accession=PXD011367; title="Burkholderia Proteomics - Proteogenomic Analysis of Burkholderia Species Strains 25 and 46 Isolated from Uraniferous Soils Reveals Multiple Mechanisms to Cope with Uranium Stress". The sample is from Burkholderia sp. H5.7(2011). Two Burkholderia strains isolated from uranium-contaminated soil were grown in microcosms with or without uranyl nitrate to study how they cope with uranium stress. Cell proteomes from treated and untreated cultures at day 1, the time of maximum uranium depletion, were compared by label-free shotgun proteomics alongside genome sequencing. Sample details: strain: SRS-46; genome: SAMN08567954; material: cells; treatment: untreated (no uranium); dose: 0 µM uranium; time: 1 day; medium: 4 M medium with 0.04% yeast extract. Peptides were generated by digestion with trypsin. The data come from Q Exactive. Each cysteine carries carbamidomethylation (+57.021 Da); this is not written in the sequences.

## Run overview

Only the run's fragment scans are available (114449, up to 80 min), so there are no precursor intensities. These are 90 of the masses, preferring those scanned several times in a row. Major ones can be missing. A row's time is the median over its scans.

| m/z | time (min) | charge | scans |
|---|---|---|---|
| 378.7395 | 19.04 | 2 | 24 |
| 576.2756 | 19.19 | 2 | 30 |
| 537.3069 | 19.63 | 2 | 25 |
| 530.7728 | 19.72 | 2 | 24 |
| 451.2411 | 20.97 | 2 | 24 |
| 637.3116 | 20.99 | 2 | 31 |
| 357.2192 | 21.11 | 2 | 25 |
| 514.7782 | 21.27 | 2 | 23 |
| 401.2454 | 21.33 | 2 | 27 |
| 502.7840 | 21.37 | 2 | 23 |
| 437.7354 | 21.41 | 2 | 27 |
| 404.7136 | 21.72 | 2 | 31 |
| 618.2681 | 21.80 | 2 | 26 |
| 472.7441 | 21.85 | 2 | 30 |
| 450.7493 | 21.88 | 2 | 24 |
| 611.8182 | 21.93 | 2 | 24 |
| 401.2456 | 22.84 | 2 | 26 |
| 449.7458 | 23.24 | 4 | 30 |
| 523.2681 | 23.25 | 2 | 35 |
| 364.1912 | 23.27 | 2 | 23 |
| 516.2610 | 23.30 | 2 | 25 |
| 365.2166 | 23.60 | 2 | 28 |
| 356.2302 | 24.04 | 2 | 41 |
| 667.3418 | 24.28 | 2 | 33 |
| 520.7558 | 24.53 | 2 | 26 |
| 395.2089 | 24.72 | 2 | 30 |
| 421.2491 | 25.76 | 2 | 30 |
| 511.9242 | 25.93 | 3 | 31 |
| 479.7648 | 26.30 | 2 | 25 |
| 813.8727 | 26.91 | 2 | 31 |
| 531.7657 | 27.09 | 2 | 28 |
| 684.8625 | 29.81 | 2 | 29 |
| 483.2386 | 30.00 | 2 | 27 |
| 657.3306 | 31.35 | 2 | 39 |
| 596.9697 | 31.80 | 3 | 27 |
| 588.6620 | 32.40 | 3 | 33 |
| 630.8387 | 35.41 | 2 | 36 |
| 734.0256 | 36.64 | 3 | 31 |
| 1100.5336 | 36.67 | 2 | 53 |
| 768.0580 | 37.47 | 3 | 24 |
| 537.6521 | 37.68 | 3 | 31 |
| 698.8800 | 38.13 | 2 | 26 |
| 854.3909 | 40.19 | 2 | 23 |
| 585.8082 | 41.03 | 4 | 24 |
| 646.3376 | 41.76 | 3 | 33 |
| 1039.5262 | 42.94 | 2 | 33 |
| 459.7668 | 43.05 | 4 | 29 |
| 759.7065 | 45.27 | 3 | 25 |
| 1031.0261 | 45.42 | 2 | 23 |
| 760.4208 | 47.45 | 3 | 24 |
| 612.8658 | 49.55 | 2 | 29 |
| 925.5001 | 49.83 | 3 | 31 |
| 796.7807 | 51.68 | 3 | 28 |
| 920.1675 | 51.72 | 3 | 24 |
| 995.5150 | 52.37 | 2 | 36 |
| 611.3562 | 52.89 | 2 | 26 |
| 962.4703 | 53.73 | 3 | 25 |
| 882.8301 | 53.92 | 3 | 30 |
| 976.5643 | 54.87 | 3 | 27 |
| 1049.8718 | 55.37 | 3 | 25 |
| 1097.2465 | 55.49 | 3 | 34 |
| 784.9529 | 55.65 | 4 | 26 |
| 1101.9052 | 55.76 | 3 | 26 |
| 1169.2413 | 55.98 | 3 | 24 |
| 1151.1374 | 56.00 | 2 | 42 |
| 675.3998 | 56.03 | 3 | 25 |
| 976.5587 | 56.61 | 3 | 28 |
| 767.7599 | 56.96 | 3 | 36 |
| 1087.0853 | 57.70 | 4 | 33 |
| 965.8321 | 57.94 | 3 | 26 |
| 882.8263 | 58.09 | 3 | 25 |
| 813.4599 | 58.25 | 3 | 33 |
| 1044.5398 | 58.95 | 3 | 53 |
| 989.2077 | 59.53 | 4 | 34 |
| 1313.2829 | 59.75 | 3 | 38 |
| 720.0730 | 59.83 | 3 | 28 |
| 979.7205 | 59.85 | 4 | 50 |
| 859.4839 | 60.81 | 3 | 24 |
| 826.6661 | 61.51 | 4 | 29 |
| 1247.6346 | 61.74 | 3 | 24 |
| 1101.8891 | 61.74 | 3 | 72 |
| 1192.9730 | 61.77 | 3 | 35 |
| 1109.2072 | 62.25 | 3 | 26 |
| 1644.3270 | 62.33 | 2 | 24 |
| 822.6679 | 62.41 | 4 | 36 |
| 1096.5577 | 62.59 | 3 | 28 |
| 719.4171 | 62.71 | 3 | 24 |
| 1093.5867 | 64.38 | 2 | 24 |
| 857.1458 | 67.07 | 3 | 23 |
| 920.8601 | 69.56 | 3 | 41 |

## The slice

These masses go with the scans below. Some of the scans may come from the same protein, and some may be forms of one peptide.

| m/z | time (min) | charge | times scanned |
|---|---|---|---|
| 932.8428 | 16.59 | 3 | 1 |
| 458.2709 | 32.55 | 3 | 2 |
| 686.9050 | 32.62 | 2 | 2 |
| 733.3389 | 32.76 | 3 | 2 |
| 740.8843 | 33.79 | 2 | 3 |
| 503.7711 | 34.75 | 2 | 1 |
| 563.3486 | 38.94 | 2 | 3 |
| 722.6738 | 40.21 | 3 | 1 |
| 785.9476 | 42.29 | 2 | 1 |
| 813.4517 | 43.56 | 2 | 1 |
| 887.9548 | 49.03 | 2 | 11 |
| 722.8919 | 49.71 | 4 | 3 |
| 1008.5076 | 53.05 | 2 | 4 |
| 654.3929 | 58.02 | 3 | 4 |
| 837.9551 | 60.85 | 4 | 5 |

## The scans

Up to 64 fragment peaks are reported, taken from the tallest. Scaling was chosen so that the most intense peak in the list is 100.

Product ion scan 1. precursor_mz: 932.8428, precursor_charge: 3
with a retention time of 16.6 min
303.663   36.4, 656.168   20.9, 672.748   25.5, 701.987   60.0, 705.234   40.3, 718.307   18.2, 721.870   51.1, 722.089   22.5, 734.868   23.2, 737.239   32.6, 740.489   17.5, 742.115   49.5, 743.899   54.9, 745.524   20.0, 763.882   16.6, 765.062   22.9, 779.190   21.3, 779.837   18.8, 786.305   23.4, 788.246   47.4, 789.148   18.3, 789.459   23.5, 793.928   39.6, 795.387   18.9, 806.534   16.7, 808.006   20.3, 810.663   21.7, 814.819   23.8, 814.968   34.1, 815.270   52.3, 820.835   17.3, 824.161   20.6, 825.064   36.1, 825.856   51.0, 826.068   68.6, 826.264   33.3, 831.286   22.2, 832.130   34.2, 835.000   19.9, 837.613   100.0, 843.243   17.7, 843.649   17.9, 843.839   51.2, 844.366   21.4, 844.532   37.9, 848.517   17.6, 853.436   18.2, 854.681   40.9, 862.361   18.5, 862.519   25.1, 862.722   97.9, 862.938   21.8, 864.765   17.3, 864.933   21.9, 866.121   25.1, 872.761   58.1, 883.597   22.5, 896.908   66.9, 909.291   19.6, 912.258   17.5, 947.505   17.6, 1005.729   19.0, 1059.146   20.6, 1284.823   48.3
Annotated peaks: nothing assigned
Top hit: unidentified

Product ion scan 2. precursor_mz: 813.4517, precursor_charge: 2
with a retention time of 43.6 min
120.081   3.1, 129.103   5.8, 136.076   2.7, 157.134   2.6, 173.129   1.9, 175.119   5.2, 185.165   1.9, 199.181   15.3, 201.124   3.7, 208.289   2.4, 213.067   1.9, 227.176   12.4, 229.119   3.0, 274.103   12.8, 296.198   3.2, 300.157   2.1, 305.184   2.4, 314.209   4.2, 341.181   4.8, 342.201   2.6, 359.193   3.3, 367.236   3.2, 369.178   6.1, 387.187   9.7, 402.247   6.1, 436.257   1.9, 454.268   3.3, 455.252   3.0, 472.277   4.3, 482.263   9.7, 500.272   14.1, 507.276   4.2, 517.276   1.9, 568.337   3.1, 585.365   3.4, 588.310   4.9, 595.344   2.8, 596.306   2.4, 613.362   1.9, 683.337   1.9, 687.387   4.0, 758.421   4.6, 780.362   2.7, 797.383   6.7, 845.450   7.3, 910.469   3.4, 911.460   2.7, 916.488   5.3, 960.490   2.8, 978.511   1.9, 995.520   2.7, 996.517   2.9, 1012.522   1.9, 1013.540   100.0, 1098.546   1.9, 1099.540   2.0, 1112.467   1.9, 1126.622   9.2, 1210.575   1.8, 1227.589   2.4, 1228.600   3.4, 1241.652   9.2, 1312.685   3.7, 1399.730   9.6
Annotated peaks:
y1 +R: 175.119
y3 +NL: 402.247
y4 +D: 517.276
y5 +A: 588.310
y6 +V: 687.387
y7 +A: 758.421
y8 +S: 845.450
y9 +A: 916.488
y10 +P: 1013.540
y10(2+): 507.276
y11 +L: 1126.622
y12 +D: 1241.652
y13 +A: 1312.685
y14 +S: 1399.730
b2 +LL: 227.176
b3 +S: 314.209
b5 +AD: 500.272
b6 +L: 613.362
y10-18: 995.520
y10-17: 996.517
b3-18: 296.198
b4-18: 367.236
b5-18: 482.263
b6-18: 595.344
a2: 199.181
a5: 472.277
a6: 585.365
internal LS-28: 173.129
internal LS: 201.124
internal DL: 229.119
internal SAD: 274.103
internal ADL: 300.157
internal LSAD: 387.187
Top hit: LLSADLPASAVADNLR
How sure: almost certain

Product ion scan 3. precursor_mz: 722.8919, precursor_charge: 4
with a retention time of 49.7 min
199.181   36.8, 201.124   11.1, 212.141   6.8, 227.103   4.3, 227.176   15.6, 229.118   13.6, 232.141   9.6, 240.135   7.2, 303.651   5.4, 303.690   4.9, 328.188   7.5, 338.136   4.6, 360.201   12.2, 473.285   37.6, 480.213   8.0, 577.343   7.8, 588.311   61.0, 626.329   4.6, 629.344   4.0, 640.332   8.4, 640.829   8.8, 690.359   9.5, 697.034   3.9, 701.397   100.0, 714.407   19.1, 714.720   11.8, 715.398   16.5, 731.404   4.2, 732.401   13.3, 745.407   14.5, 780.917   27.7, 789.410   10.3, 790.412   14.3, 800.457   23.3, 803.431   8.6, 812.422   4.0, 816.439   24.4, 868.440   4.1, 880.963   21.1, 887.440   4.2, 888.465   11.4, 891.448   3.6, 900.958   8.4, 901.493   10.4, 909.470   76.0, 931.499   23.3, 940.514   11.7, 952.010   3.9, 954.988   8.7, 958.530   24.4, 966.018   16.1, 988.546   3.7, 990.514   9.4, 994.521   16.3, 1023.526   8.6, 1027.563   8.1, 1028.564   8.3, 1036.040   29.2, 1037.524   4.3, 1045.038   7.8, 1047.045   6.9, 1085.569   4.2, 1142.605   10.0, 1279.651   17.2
Annotated peaks:
y2 +GR: 232.141
y3 +Q: 360.201
y4 +L: 473.285
y5 +D: 588.311
y6 +L: 701.397
y7 +V: 800.457
y8 +T: 901.493
y9 +G: 958.530
y12(2+) +EGL: 629.344
b6: 732.401
b7 +A: 803.431
b8 +Q: 931.499
b9 +P: 1028.564
b10 +N: 1142.605
b11 +H: 1279.651
b11(2+): 640.332
b13(2+) +PL: 745.407
b14(2+) +A: 780.917
b15(2+) +A: 816.439
b16(2+) +E: 880.963
b17(2+) +G: 909.470
b18(2+) +L: 966.018
b19(2+) +G: 994.521
b20(2+) +T: 1045.038
b20(3+): 697.034
y9-18: 940.514
b6-18: 714.407
b17-17(2+): 900.958
b20-18(2+): 1036.040
b21-18(2+): 1085.569
internal LL-28: 199.181
internal TV: 201.124
internal LL: 227.176
internal DL: 229.118
internal VLD: 328.188
b11(2+) M+1: 640.829
Top hit: YRDLLAAQPNHPLAAEGLGTVLDLQGR
How sure: almost certain

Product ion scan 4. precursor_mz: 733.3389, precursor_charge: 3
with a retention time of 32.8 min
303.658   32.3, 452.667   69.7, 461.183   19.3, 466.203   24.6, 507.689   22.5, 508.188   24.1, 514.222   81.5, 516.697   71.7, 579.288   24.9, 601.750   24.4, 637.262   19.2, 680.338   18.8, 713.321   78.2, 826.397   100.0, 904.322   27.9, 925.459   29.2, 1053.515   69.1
Annotated peaks:
y4: 514.222
y6 +AQ: 713.321
y7 +L: 826.397
y8 +V: 925.459
y10 +GA: 1053.515
b7: 904.322
b7(2+): 452.667
b8(2+) +Q: 516.697
b10(2+) +LG: 601.750
b11(2+) +A: 637.262
b8-18(2+): 507.689
b8-17(2+): 508.188
internal AQHE: 466.203
Top hit: TM[+15.9949]HQM[+15.9949]NEQLGAVLAQHETQ
How sure: highly likely

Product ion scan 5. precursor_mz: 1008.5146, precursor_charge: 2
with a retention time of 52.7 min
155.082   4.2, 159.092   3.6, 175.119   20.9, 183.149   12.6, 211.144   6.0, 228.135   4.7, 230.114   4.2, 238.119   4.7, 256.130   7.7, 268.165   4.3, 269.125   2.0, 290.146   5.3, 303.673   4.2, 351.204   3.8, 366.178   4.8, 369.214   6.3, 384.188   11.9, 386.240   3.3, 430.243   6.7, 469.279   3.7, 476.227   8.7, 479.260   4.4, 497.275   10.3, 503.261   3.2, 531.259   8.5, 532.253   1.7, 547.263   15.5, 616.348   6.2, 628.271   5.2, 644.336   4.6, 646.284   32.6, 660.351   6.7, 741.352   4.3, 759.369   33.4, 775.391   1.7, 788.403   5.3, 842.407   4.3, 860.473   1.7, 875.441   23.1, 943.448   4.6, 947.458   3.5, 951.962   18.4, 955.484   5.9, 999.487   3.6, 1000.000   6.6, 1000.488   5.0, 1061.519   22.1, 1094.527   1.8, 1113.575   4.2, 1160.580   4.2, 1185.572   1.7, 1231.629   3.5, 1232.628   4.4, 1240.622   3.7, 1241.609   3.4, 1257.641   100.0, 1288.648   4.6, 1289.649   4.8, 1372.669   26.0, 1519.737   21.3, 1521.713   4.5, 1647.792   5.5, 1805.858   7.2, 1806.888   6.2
Annotated peaks: nothing assigned
Top hit: unassigned

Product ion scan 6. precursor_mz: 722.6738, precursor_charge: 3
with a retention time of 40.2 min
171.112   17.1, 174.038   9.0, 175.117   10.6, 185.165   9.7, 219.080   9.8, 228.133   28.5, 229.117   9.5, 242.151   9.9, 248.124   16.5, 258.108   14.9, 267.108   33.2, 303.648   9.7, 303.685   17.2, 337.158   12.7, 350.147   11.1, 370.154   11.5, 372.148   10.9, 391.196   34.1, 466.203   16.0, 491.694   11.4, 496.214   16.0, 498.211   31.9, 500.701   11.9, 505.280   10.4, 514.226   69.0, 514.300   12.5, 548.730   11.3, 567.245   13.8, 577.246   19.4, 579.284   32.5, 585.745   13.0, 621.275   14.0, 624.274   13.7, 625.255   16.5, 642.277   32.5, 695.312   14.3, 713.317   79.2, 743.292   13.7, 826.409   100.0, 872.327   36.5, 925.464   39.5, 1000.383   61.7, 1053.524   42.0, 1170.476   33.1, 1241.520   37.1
Relative to scan 4, the neutral mass is about 32.00 Da lighter. The peaks in common include that scan's y4, y6, y7, y8 and y10. Shifted by that mass, divided by the ion's charge: scan 4's b7 to 872.327, b8(2+) to 500.701, b10(2+) to 585.745, b11(2+) to 621.275.
Annotated peaks:
y2 +TQ: 248.124
y4 +HE: 514.226
y5 +Q: 642.277
y6 +A: 713.317
y7 +L: 826.409
y8 +V: 925.464
y10 +GA: 1053.524
b3 +TMH: 370.154
b4 +Q: 498.211
b6 +MN: 743.292
b6(2+): 372.148
b7 +E: 872.327
b8 +Q: 1000.383
b8(2+): 500.701
b10 +LG: 1170.476
b10(2+): 585.745
b11 +A: 1241.520
b11(2+): 621.275
y4-18: 496.214
y5-18: 624.274
y5-17: 625.255
y6-18: 695.312
b8-18(2+): 491.694
b9-17(2+): 548.730
b10-17(2+): 577.246
internal LG: 171.112
internal GAV: 228.133
internal QL: 242.151
internal EQ: 258.108
internal HE: 267.108
internal AQH: 337.158
internal AQHE: 466.203
Top hit: TMHQMNEQLGAVLAQHETQ
How sure: almost certain

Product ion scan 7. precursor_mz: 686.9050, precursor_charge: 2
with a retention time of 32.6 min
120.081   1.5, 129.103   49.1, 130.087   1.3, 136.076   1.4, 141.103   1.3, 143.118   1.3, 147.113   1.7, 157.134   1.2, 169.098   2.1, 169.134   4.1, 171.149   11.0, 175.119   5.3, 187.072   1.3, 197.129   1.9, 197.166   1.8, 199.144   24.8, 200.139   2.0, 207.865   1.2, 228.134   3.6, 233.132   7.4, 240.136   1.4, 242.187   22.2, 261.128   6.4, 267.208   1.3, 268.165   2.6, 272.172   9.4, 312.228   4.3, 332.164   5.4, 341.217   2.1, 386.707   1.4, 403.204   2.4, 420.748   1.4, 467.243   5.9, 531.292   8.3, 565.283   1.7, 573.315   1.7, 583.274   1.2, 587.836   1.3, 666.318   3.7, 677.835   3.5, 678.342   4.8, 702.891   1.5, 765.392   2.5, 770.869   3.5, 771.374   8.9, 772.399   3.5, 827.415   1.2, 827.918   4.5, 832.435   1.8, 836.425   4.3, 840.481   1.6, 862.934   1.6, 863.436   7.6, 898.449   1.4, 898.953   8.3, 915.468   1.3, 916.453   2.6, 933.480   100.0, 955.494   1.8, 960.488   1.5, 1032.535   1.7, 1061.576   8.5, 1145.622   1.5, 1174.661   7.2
Annotated peaks:
y1 +R: 175.119
y6: 666.318
y7 +V: 765.392
y8 +A: 836.425
y9 +P: 933.480
y9(2+): 467.243
y10 +K: 1061.576
y10(2+): 531.292
y11 +L: 1174.661
y11(2+): 587.836
b2 +VV: 199.144
b3 +L: 312.228
y9-18: 915.468
y9-17: 916.453
a2: 171.149
internal PA-28: 141.103
internal PA: 169.098
internal GE: 187.072
internal LK: 242.187
internal PAV: 268.165
imm. F: 120.081
Top hit: VVLKPAVTFGGER
How sure: almost certain

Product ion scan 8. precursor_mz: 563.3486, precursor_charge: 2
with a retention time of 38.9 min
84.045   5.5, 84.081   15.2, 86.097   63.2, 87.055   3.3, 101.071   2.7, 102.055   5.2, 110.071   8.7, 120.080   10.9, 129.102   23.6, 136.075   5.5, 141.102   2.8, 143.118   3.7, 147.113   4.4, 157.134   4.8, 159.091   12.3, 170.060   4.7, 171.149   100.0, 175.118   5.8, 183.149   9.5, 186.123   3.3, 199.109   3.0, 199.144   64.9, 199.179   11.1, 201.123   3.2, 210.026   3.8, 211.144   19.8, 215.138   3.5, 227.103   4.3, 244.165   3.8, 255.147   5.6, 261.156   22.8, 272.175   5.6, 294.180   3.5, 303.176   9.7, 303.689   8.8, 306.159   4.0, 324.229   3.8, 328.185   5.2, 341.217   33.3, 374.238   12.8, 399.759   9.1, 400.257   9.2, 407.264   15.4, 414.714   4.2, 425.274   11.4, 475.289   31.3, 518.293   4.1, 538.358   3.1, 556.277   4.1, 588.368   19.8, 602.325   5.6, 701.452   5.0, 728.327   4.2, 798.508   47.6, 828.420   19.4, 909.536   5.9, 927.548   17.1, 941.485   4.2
Annotated peaks: nothing assigned
Top hit: unknown

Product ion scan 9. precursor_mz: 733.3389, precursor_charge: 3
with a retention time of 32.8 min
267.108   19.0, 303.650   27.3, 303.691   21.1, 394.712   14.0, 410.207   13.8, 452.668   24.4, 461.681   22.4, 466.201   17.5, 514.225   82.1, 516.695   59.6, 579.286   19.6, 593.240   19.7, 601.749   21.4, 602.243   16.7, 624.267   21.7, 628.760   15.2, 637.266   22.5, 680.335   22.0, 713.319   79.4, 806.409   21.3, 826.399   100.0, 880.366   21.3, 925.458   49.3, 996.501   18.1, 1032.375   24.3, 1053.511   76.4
Same precursor as scan 4 and at about the same time. The peaks in common include that scan's b7(2+), b8(2+), b10(2+), b11(2+), y4, y6, y7 and y8.
Annotated peaks:
y4: 514.225
y6 +AQ: 713.319
y7 +L: 826.399
y8 +V: 925.458
y9 +A: 996.501
b7(2+): 452.668
b8 +Q: 1032.375
b8(2+): 516.695
b10(2+) +LG: 601.749
b11(2+) +A: 637.266
y5-18: 624.267
b10-17(2+): 593.240
b11-17(2+): 628.760
internal HE: 267.108
internal AQHE: 466.201
Top hit: TM[+15.9949]HQM[+15.9949]NEQLGAVLAQHETQ
How sure: highly likely

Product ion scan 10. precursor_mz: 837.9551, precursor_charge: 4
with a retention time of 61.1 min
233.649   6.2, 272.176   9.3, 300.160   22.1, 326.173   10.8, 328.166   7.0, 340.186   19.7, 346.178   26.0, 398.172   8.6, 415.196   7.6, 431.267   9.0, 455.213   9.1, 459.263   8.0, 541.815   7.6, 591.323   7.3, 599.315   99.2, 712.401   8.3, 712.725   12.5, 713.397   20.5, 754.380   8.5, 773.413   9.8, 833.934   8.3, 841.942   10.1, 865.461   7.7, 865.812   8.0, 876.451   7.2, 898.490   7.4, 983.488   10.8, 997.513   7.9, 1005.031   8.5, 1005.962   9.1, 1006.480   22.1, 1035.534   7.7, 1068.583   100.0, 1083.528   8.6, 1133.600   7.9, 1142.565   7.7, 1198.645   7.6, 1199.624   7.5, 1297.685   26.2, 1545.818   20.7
Annotated peaks: nothing assigned
Top hit: unidentified

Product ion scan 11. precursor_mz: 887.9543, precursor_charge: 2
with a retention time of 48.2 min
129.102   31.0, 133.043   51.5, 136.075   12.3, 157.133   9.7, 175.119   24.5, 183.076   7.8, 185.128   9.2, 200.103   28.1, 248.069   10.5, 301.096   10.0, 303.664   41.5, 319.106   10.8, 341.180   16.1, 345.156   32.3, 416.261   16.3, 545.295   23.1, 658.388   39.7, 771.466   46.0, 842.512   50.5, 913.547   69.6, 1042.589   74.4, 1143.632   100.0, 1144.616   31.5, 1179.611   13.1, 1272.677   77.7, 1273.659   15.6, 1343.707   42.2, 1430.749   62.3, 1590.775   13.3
Annotated peaks:
y1 +R: 175.119
y4 +AVA: 416.261
y5 +E: 545.295
y6 +L: 658.388
y7 +L: 771.466
y8 +A: 842.512
y9 +A: 913.547
y10 +E: 1042.589
y11 +T: 1143.632
y12 +E: 1272.677
y13 +A: 1343.707
y14 +S: 1430.749
y15 +C: 1590.775
b2 +LA: 185.128
b3 +C: 345.156
a2: 157.133
internal CS: 248.069
internal ACS-18: 301.096
internal ACS: 319.106
imm. C(cam): 133.043
Top hit: LACSAETEAALLEAVAR
How sure: almost certain

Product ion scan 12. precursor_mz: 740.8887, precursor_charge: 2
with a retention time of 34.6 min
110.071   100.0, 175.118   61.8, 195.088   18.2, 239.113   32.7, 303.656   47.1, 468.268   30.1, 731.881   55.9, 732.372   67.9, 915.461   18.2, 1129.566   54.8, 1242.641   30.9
Annotated peaks:
y1 +R: 175.118
y4 +GVH: 468.268
y8: 915.461
y10 +TL: 1129.566
y11 +L: 1242.641
b2 +HT: 239.113
precursor-18(2+): 731.881
precursor-17(2+): 732.372
imm. H: 110.071
Top hit: HTLTLQFGDGVHR
How sure: highly likely

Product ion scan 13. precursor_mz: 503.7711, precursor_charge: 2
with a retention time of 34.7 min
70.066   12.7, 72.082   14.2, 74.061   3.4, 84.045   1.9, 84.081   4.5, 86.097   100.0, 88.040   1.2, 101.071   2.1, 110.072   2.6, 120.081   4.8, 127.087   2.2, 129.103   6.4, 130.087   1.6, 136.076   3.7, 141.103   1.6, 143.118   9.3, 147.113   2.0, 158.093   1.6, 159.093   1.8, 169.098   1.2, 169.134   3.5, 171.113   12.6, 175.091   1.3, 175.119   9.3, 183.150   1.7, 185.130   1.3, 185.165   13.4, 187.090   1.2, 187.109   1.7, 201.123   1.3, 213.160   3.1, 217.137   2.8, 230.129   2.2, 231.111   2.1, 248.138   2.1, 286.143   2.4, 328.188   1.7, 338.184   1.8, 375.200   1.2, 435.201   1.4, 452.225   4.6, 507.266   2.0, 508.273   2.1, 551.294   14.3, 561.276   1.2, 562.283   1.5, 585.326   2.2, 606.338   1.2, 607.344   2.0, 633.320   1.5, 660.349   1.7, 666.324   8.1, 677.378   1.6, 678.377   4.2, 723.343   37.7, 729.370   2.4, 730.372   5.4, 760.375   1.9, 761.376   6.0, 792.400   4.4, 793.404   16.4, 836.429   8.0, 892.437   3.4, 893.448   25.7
Annotated peaks:
y1 +R: 175.119
y2 +Y: 338.184
y3 +N: 452.225
y4 +V: 551.294
y5 +D: 666.324
y6 +G: 723.343
y7 +L: 836.429
y8 +G: 893.448
b2 +LG: 171.113
y1-17: 158.093
y3-17: 435.201
a2: 143.118
internal LGD: 286.143
imm. V: 72.082
imm. L/I: 86.097
imm. D: 88.040
imm. Y: 136.076
Top hit: LGLGDVNYR
How sure: almost certain

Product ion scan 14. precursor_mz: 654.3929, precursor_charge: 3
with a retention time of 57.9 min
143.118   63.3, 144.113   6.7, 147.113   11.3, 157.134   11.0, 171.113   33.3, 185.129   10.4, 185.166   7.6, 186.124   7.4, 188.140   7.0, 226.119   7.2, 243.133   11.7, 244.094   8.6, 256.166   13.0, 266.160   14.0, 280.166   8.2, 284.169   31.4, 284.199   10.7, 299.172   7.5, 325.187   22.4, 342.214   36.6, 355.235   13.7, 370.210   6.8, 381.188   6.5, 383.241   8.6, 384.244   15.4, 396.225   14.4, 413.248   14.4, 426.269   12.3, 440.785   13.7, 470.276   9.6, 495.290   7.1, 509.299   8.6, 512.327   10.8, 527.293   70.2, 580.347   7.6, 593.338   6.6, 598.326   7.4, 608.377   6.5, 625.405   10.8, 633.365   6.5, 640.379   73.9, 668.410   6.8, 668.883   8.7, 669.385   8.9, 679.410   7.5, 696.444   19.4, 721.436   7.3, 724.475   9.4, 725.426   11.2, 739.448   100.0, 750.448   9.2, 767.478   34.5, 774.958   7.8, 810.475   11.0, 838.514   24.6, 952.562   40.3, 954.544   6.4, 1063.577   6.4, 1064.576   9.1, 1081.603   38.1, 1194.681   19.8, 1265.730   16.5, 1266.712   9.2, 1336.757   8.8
Annotated peaks: nothing assigned
Top hit: unidentified

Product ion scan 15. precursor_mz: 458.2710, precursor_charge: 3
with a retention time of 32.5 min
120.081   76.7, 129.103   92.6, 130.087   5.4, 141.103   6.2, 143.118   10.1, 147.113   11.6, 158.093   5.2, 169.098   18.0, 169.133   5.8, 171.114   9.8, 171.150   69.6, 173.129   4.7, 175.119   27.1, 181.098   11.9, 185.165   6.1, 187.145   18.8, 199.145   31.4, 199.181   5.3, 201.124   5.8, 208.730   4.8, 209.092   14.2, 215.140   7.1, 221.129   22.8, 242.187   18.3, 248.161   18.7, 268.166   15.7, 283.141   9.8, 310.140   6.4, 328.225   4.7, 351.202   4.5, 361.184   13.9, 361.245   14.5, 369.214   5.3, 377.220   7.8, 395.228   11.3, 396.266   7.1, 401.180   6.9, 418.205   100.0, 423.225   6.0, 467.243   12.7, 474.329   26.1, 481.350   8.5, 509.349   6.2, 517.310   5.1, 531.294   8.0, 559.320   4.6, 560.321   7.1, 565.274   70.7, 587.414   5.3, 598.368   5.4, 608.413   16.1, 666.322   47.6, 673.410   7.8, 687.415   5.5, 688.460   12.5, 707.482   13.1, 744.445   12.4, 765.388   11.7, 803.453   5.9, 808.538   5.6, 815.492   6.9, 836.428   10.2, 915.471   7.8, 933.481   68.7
Same neutral mass as scan 7, at another charge and at about the same time. Shared peaks include that scan's b2, y1, y6, y7, y8, y9, y9(2+) and y10(2+).
Annotated peaks:
y1 +R: 175.119
y3 +GE: 361.184
y3(2+): 181.098
y4 +G: 418.205
y5 +F: 565.274
y5(2+): 283.141
y6 +T: 666.322
y7 +V: 765.388
y8 +A: 836.428
y9 +P: 933.481
y9(2+): 467.243
y10(2+) +K: 531.294
b2 +VV: 199.145
b6: 608.413
b7 +V: 707.482
b8 +T: 808.538
y1-17: 158.093
y4-17: 401.180
y9-18: 915.471
a2: 171.150
internal PA-28: 141.103
internal AV-28: 143.118
internal PA: 169.098
internal AV: 171.114
internal VT-28: 173.129
internal VT: 201.124
internal LK: 242.187
internal PAV: 268.166
internal PAVT: 369.214
imm. F: 120.081
Top hit: VVLKPAVTFGGER
How sure: almost certain

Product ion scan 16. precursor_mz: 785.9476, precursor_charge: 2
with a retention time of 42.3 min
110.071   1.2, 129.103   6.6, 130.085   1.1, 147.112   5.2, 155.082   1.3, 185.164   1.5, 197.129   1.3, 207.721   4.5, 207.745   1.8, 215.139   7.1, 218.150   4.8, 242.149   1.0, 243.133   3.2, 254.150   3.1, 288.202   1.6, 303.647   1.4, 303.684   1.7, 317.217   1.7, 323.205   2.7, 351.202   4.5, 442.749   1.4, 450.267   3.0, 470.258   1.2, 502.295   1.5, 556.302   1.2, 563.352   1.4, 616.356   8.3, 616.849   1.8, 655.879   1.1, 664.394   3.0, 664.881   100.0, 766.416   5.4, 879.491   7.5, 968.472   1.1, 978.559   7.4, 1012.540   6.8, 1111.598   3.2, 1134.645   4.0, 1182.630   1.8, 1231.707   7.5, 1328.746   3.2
Annotated peaks:
y1 +K: 147.112
y2 +A: 218.150
y3 +V: 317.217
y5 +GQ: 502.295
y7 +TY: 766.416
y8 +L: 879.491
y9 +V: 978.559
y11 +GV: 1134.645
y12 +P: 1231.707
y12(2+): 616.356
y13 +P: 1328.746
y13(2+): 664.881
b2 +EI: 243.133
y1-18: 129.103
y1-17: 130.085
y13-18(2+): 655.879
a2: 215.139
internal PG: 155.082
internal PGV: 254.150
internal PPGV: 351.202
internal PPGVV: 450.267
internal PPGVVL: 563.352
Top hit: EIPPGVVLTYGQVAK
How sure: about even
Next best: EIPPGVVITYGQVAK - about even

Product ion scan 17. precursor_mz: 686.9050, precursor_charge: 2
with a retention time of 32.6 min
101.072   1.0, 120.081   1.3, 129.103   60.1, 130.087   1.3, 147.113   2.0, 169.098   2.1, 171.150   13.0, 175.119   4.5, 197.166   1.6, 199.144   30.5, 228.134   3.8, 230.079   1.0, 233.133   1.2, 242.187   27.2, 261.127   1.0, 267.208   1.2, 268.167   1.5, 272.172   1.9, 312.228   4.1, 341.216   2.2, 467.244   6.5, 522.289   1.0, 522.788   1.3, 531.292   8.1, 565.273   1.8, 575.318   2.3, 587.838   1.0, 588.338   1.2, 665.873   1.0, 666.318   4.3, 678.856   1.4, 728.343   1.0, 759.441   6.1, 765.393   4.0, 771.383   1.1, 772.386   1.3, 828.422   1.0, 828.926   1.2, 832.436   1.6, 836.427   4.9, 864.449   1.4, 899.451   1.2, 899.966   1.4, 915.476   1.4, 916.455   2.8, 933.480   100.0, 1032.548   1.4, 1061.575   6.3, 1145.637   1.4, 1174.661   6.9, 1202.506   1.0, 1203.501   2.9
The same precursor as scan 7 and at about the same time. Recurring here: that scan's y7, y8, y9, y9(2+), y10, y10(2+), y11 and y11(2+).
Annotated peaks:
y1 +R: 175.119
y5: 565.273
y6 +T: 666.318
y7 +V: 765.393
y8 +A: 836.427
y9 +P: 933.480
y9(2+): 467.244
y10 +K: 1061.575
y10(2+): 531.292
y11 +L: 1174.661
y11(2+): 587.838
b2 +VV: 199.144
b3 +L: 312.228
y9-18: 915.476
y9-17: 916.455
y10-18(2+): 522.289
a2: 171.150
internal PA: 169.098
internal LK: 242.187
internal PAV: 268.167
imm. F: 120.081
y10-18(2+) M+1: 522.788
y11(2+) M+1: 588.338
Top hit: VVLKPAVTFGGER
How sure: almost certain

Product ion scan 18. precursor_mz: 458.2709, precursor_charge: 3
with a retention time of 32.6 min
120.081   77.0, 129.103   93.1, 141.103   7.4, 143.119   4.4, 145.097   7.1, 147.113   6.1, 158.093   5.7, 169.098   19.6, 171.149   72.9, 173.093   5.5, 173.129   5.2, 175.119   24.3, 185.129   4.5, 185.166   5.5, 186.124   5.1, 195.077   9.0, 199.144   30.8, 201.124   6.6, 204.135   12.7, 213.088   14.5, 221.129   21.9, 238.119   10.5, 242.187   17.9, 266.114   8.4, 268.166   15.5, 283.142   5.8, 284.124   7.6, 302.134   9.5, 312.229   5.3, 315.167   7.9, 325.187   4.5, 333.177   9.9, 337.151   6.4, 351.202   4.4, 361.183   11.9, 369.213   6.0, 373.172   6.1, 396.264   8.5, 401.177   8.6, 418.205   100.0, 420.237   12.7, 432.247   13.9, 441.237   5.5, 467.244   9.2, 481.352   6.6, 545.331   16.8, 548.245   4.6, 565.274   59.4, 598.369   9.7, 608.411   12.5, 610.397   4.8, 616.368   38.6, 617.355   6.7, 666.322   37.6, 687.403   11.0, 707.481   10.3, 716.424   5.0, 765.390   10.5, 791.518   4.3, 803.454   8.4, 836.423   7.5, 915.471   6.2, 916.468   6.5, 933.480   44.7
The same precursor as scan 15 and at about the same time. Recurring here: that scan's y4, y5, y5(2+), y6, y7, y8, y9 and y9(2+).
Annotated peaks:
y1 +R: 175.119
y3 +GE: 361.183
y4 +G: 418.205
y5 +F: 565.274
y5(2+): 283.142
y6 +T: 666.322
y7 +V: 765.390
y8 +A: 836.423
y9 +P: 933.480
y9(2+): 467.244
b2 +VV: 199.144
b3 +L: 312.229
b6 +KPA: 608.411
b7 +V: 707.481
y1-17: 158.093
y4-17: 401.177
y5-17: 548.245
y9-18: 915.471
a2: 171.149
internal PA-28: 141.103
internal PA: 169.098
internal VT-28: 173.129
internal VT: 201.124
internal LK: 242.187
internal PAV: 268.166
internal PAVT: 369.213
internal KPAV: 396.264
imm. F: 120.081
y9-18 M+1: 916.468
Top hit: VVLKPAVTFGGER
How sure: almost certain

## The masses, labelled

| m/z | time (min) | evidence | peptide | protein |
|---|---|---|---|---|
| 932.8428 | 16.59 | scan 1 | unknown | - |
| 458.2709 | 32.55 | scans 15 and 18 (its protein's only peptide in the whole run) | VVLKPAVTFGGER | Peroxiredoxin (A0A1B4Q2T2) (rests on one peptide) |
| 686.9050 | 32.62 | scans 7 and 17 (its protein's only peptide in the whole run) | VVLKPAVTFGGER | Peroxiredoxin (A0A1B4Q2T2) (rests on one peptide) |
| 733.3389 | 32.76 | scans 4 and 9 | TM[+15.9949]HQM[+15.9949]NEQLGAVLAQHETQ | Cell division protein ZapA (A0A095EW07) |
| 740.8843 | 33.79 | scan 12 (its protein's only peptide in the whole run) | HTLTLQFGDGVHR | Rod shape-determining protein RodA (A0AA40RFD3) (rests on one peptide) |
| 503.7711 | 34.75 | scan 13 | LGLGDVNYR | Tetratricopeptide repeat protein (A0A8I1DNE7) |
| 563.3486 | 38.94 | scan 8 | unknown | - |
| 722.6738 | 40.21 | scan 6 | TMHQMNEQLGAVLAQHETQ | Cell division protein ZapA (A0A095EW07) |
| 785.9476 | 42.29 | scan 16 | EIPPGVVLTYGQVAK (I or L uncertain) | Cysteine methyltransferase (A0ABD6Q352) |
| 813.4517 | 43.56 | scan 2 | LLSADLPASAVADNLR | Tetratricopeptide repeat protein (A0A8I1DNE7) |
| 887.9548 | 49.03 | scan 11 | LACSAETEAALLEAVAR | Cell division protein ZapA (A0A095EW07) |
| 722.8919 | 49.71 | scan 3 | YRDLLAAQPNHPLAAEGLGTVLDLQGR | Tetratricopeptide repeat protein (A0A8I1DNE7) |
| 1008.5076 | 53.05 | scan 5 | unknown | - |
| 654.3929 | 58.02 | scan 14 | unknown | - |
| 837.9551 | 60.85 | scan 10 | unknown | - |

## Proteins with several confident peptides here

- Scans 2, 3 and 13: 3 peptides of Tetratricopeptide repeat protein (JAO13_32585, A0A8I1DNE7, Burkholderia cepacia). These scans cover residues 77-85, 130-156 and 231-246 of its 293 residues.
- Scans 4, 6, 9 and 11: 2 peptides of Cell division protein ZapA (DM43_5277, A0A095EW07, Burkholderia cepacia). These scans cover residues 17-33 and 86-104 of its 104 residues.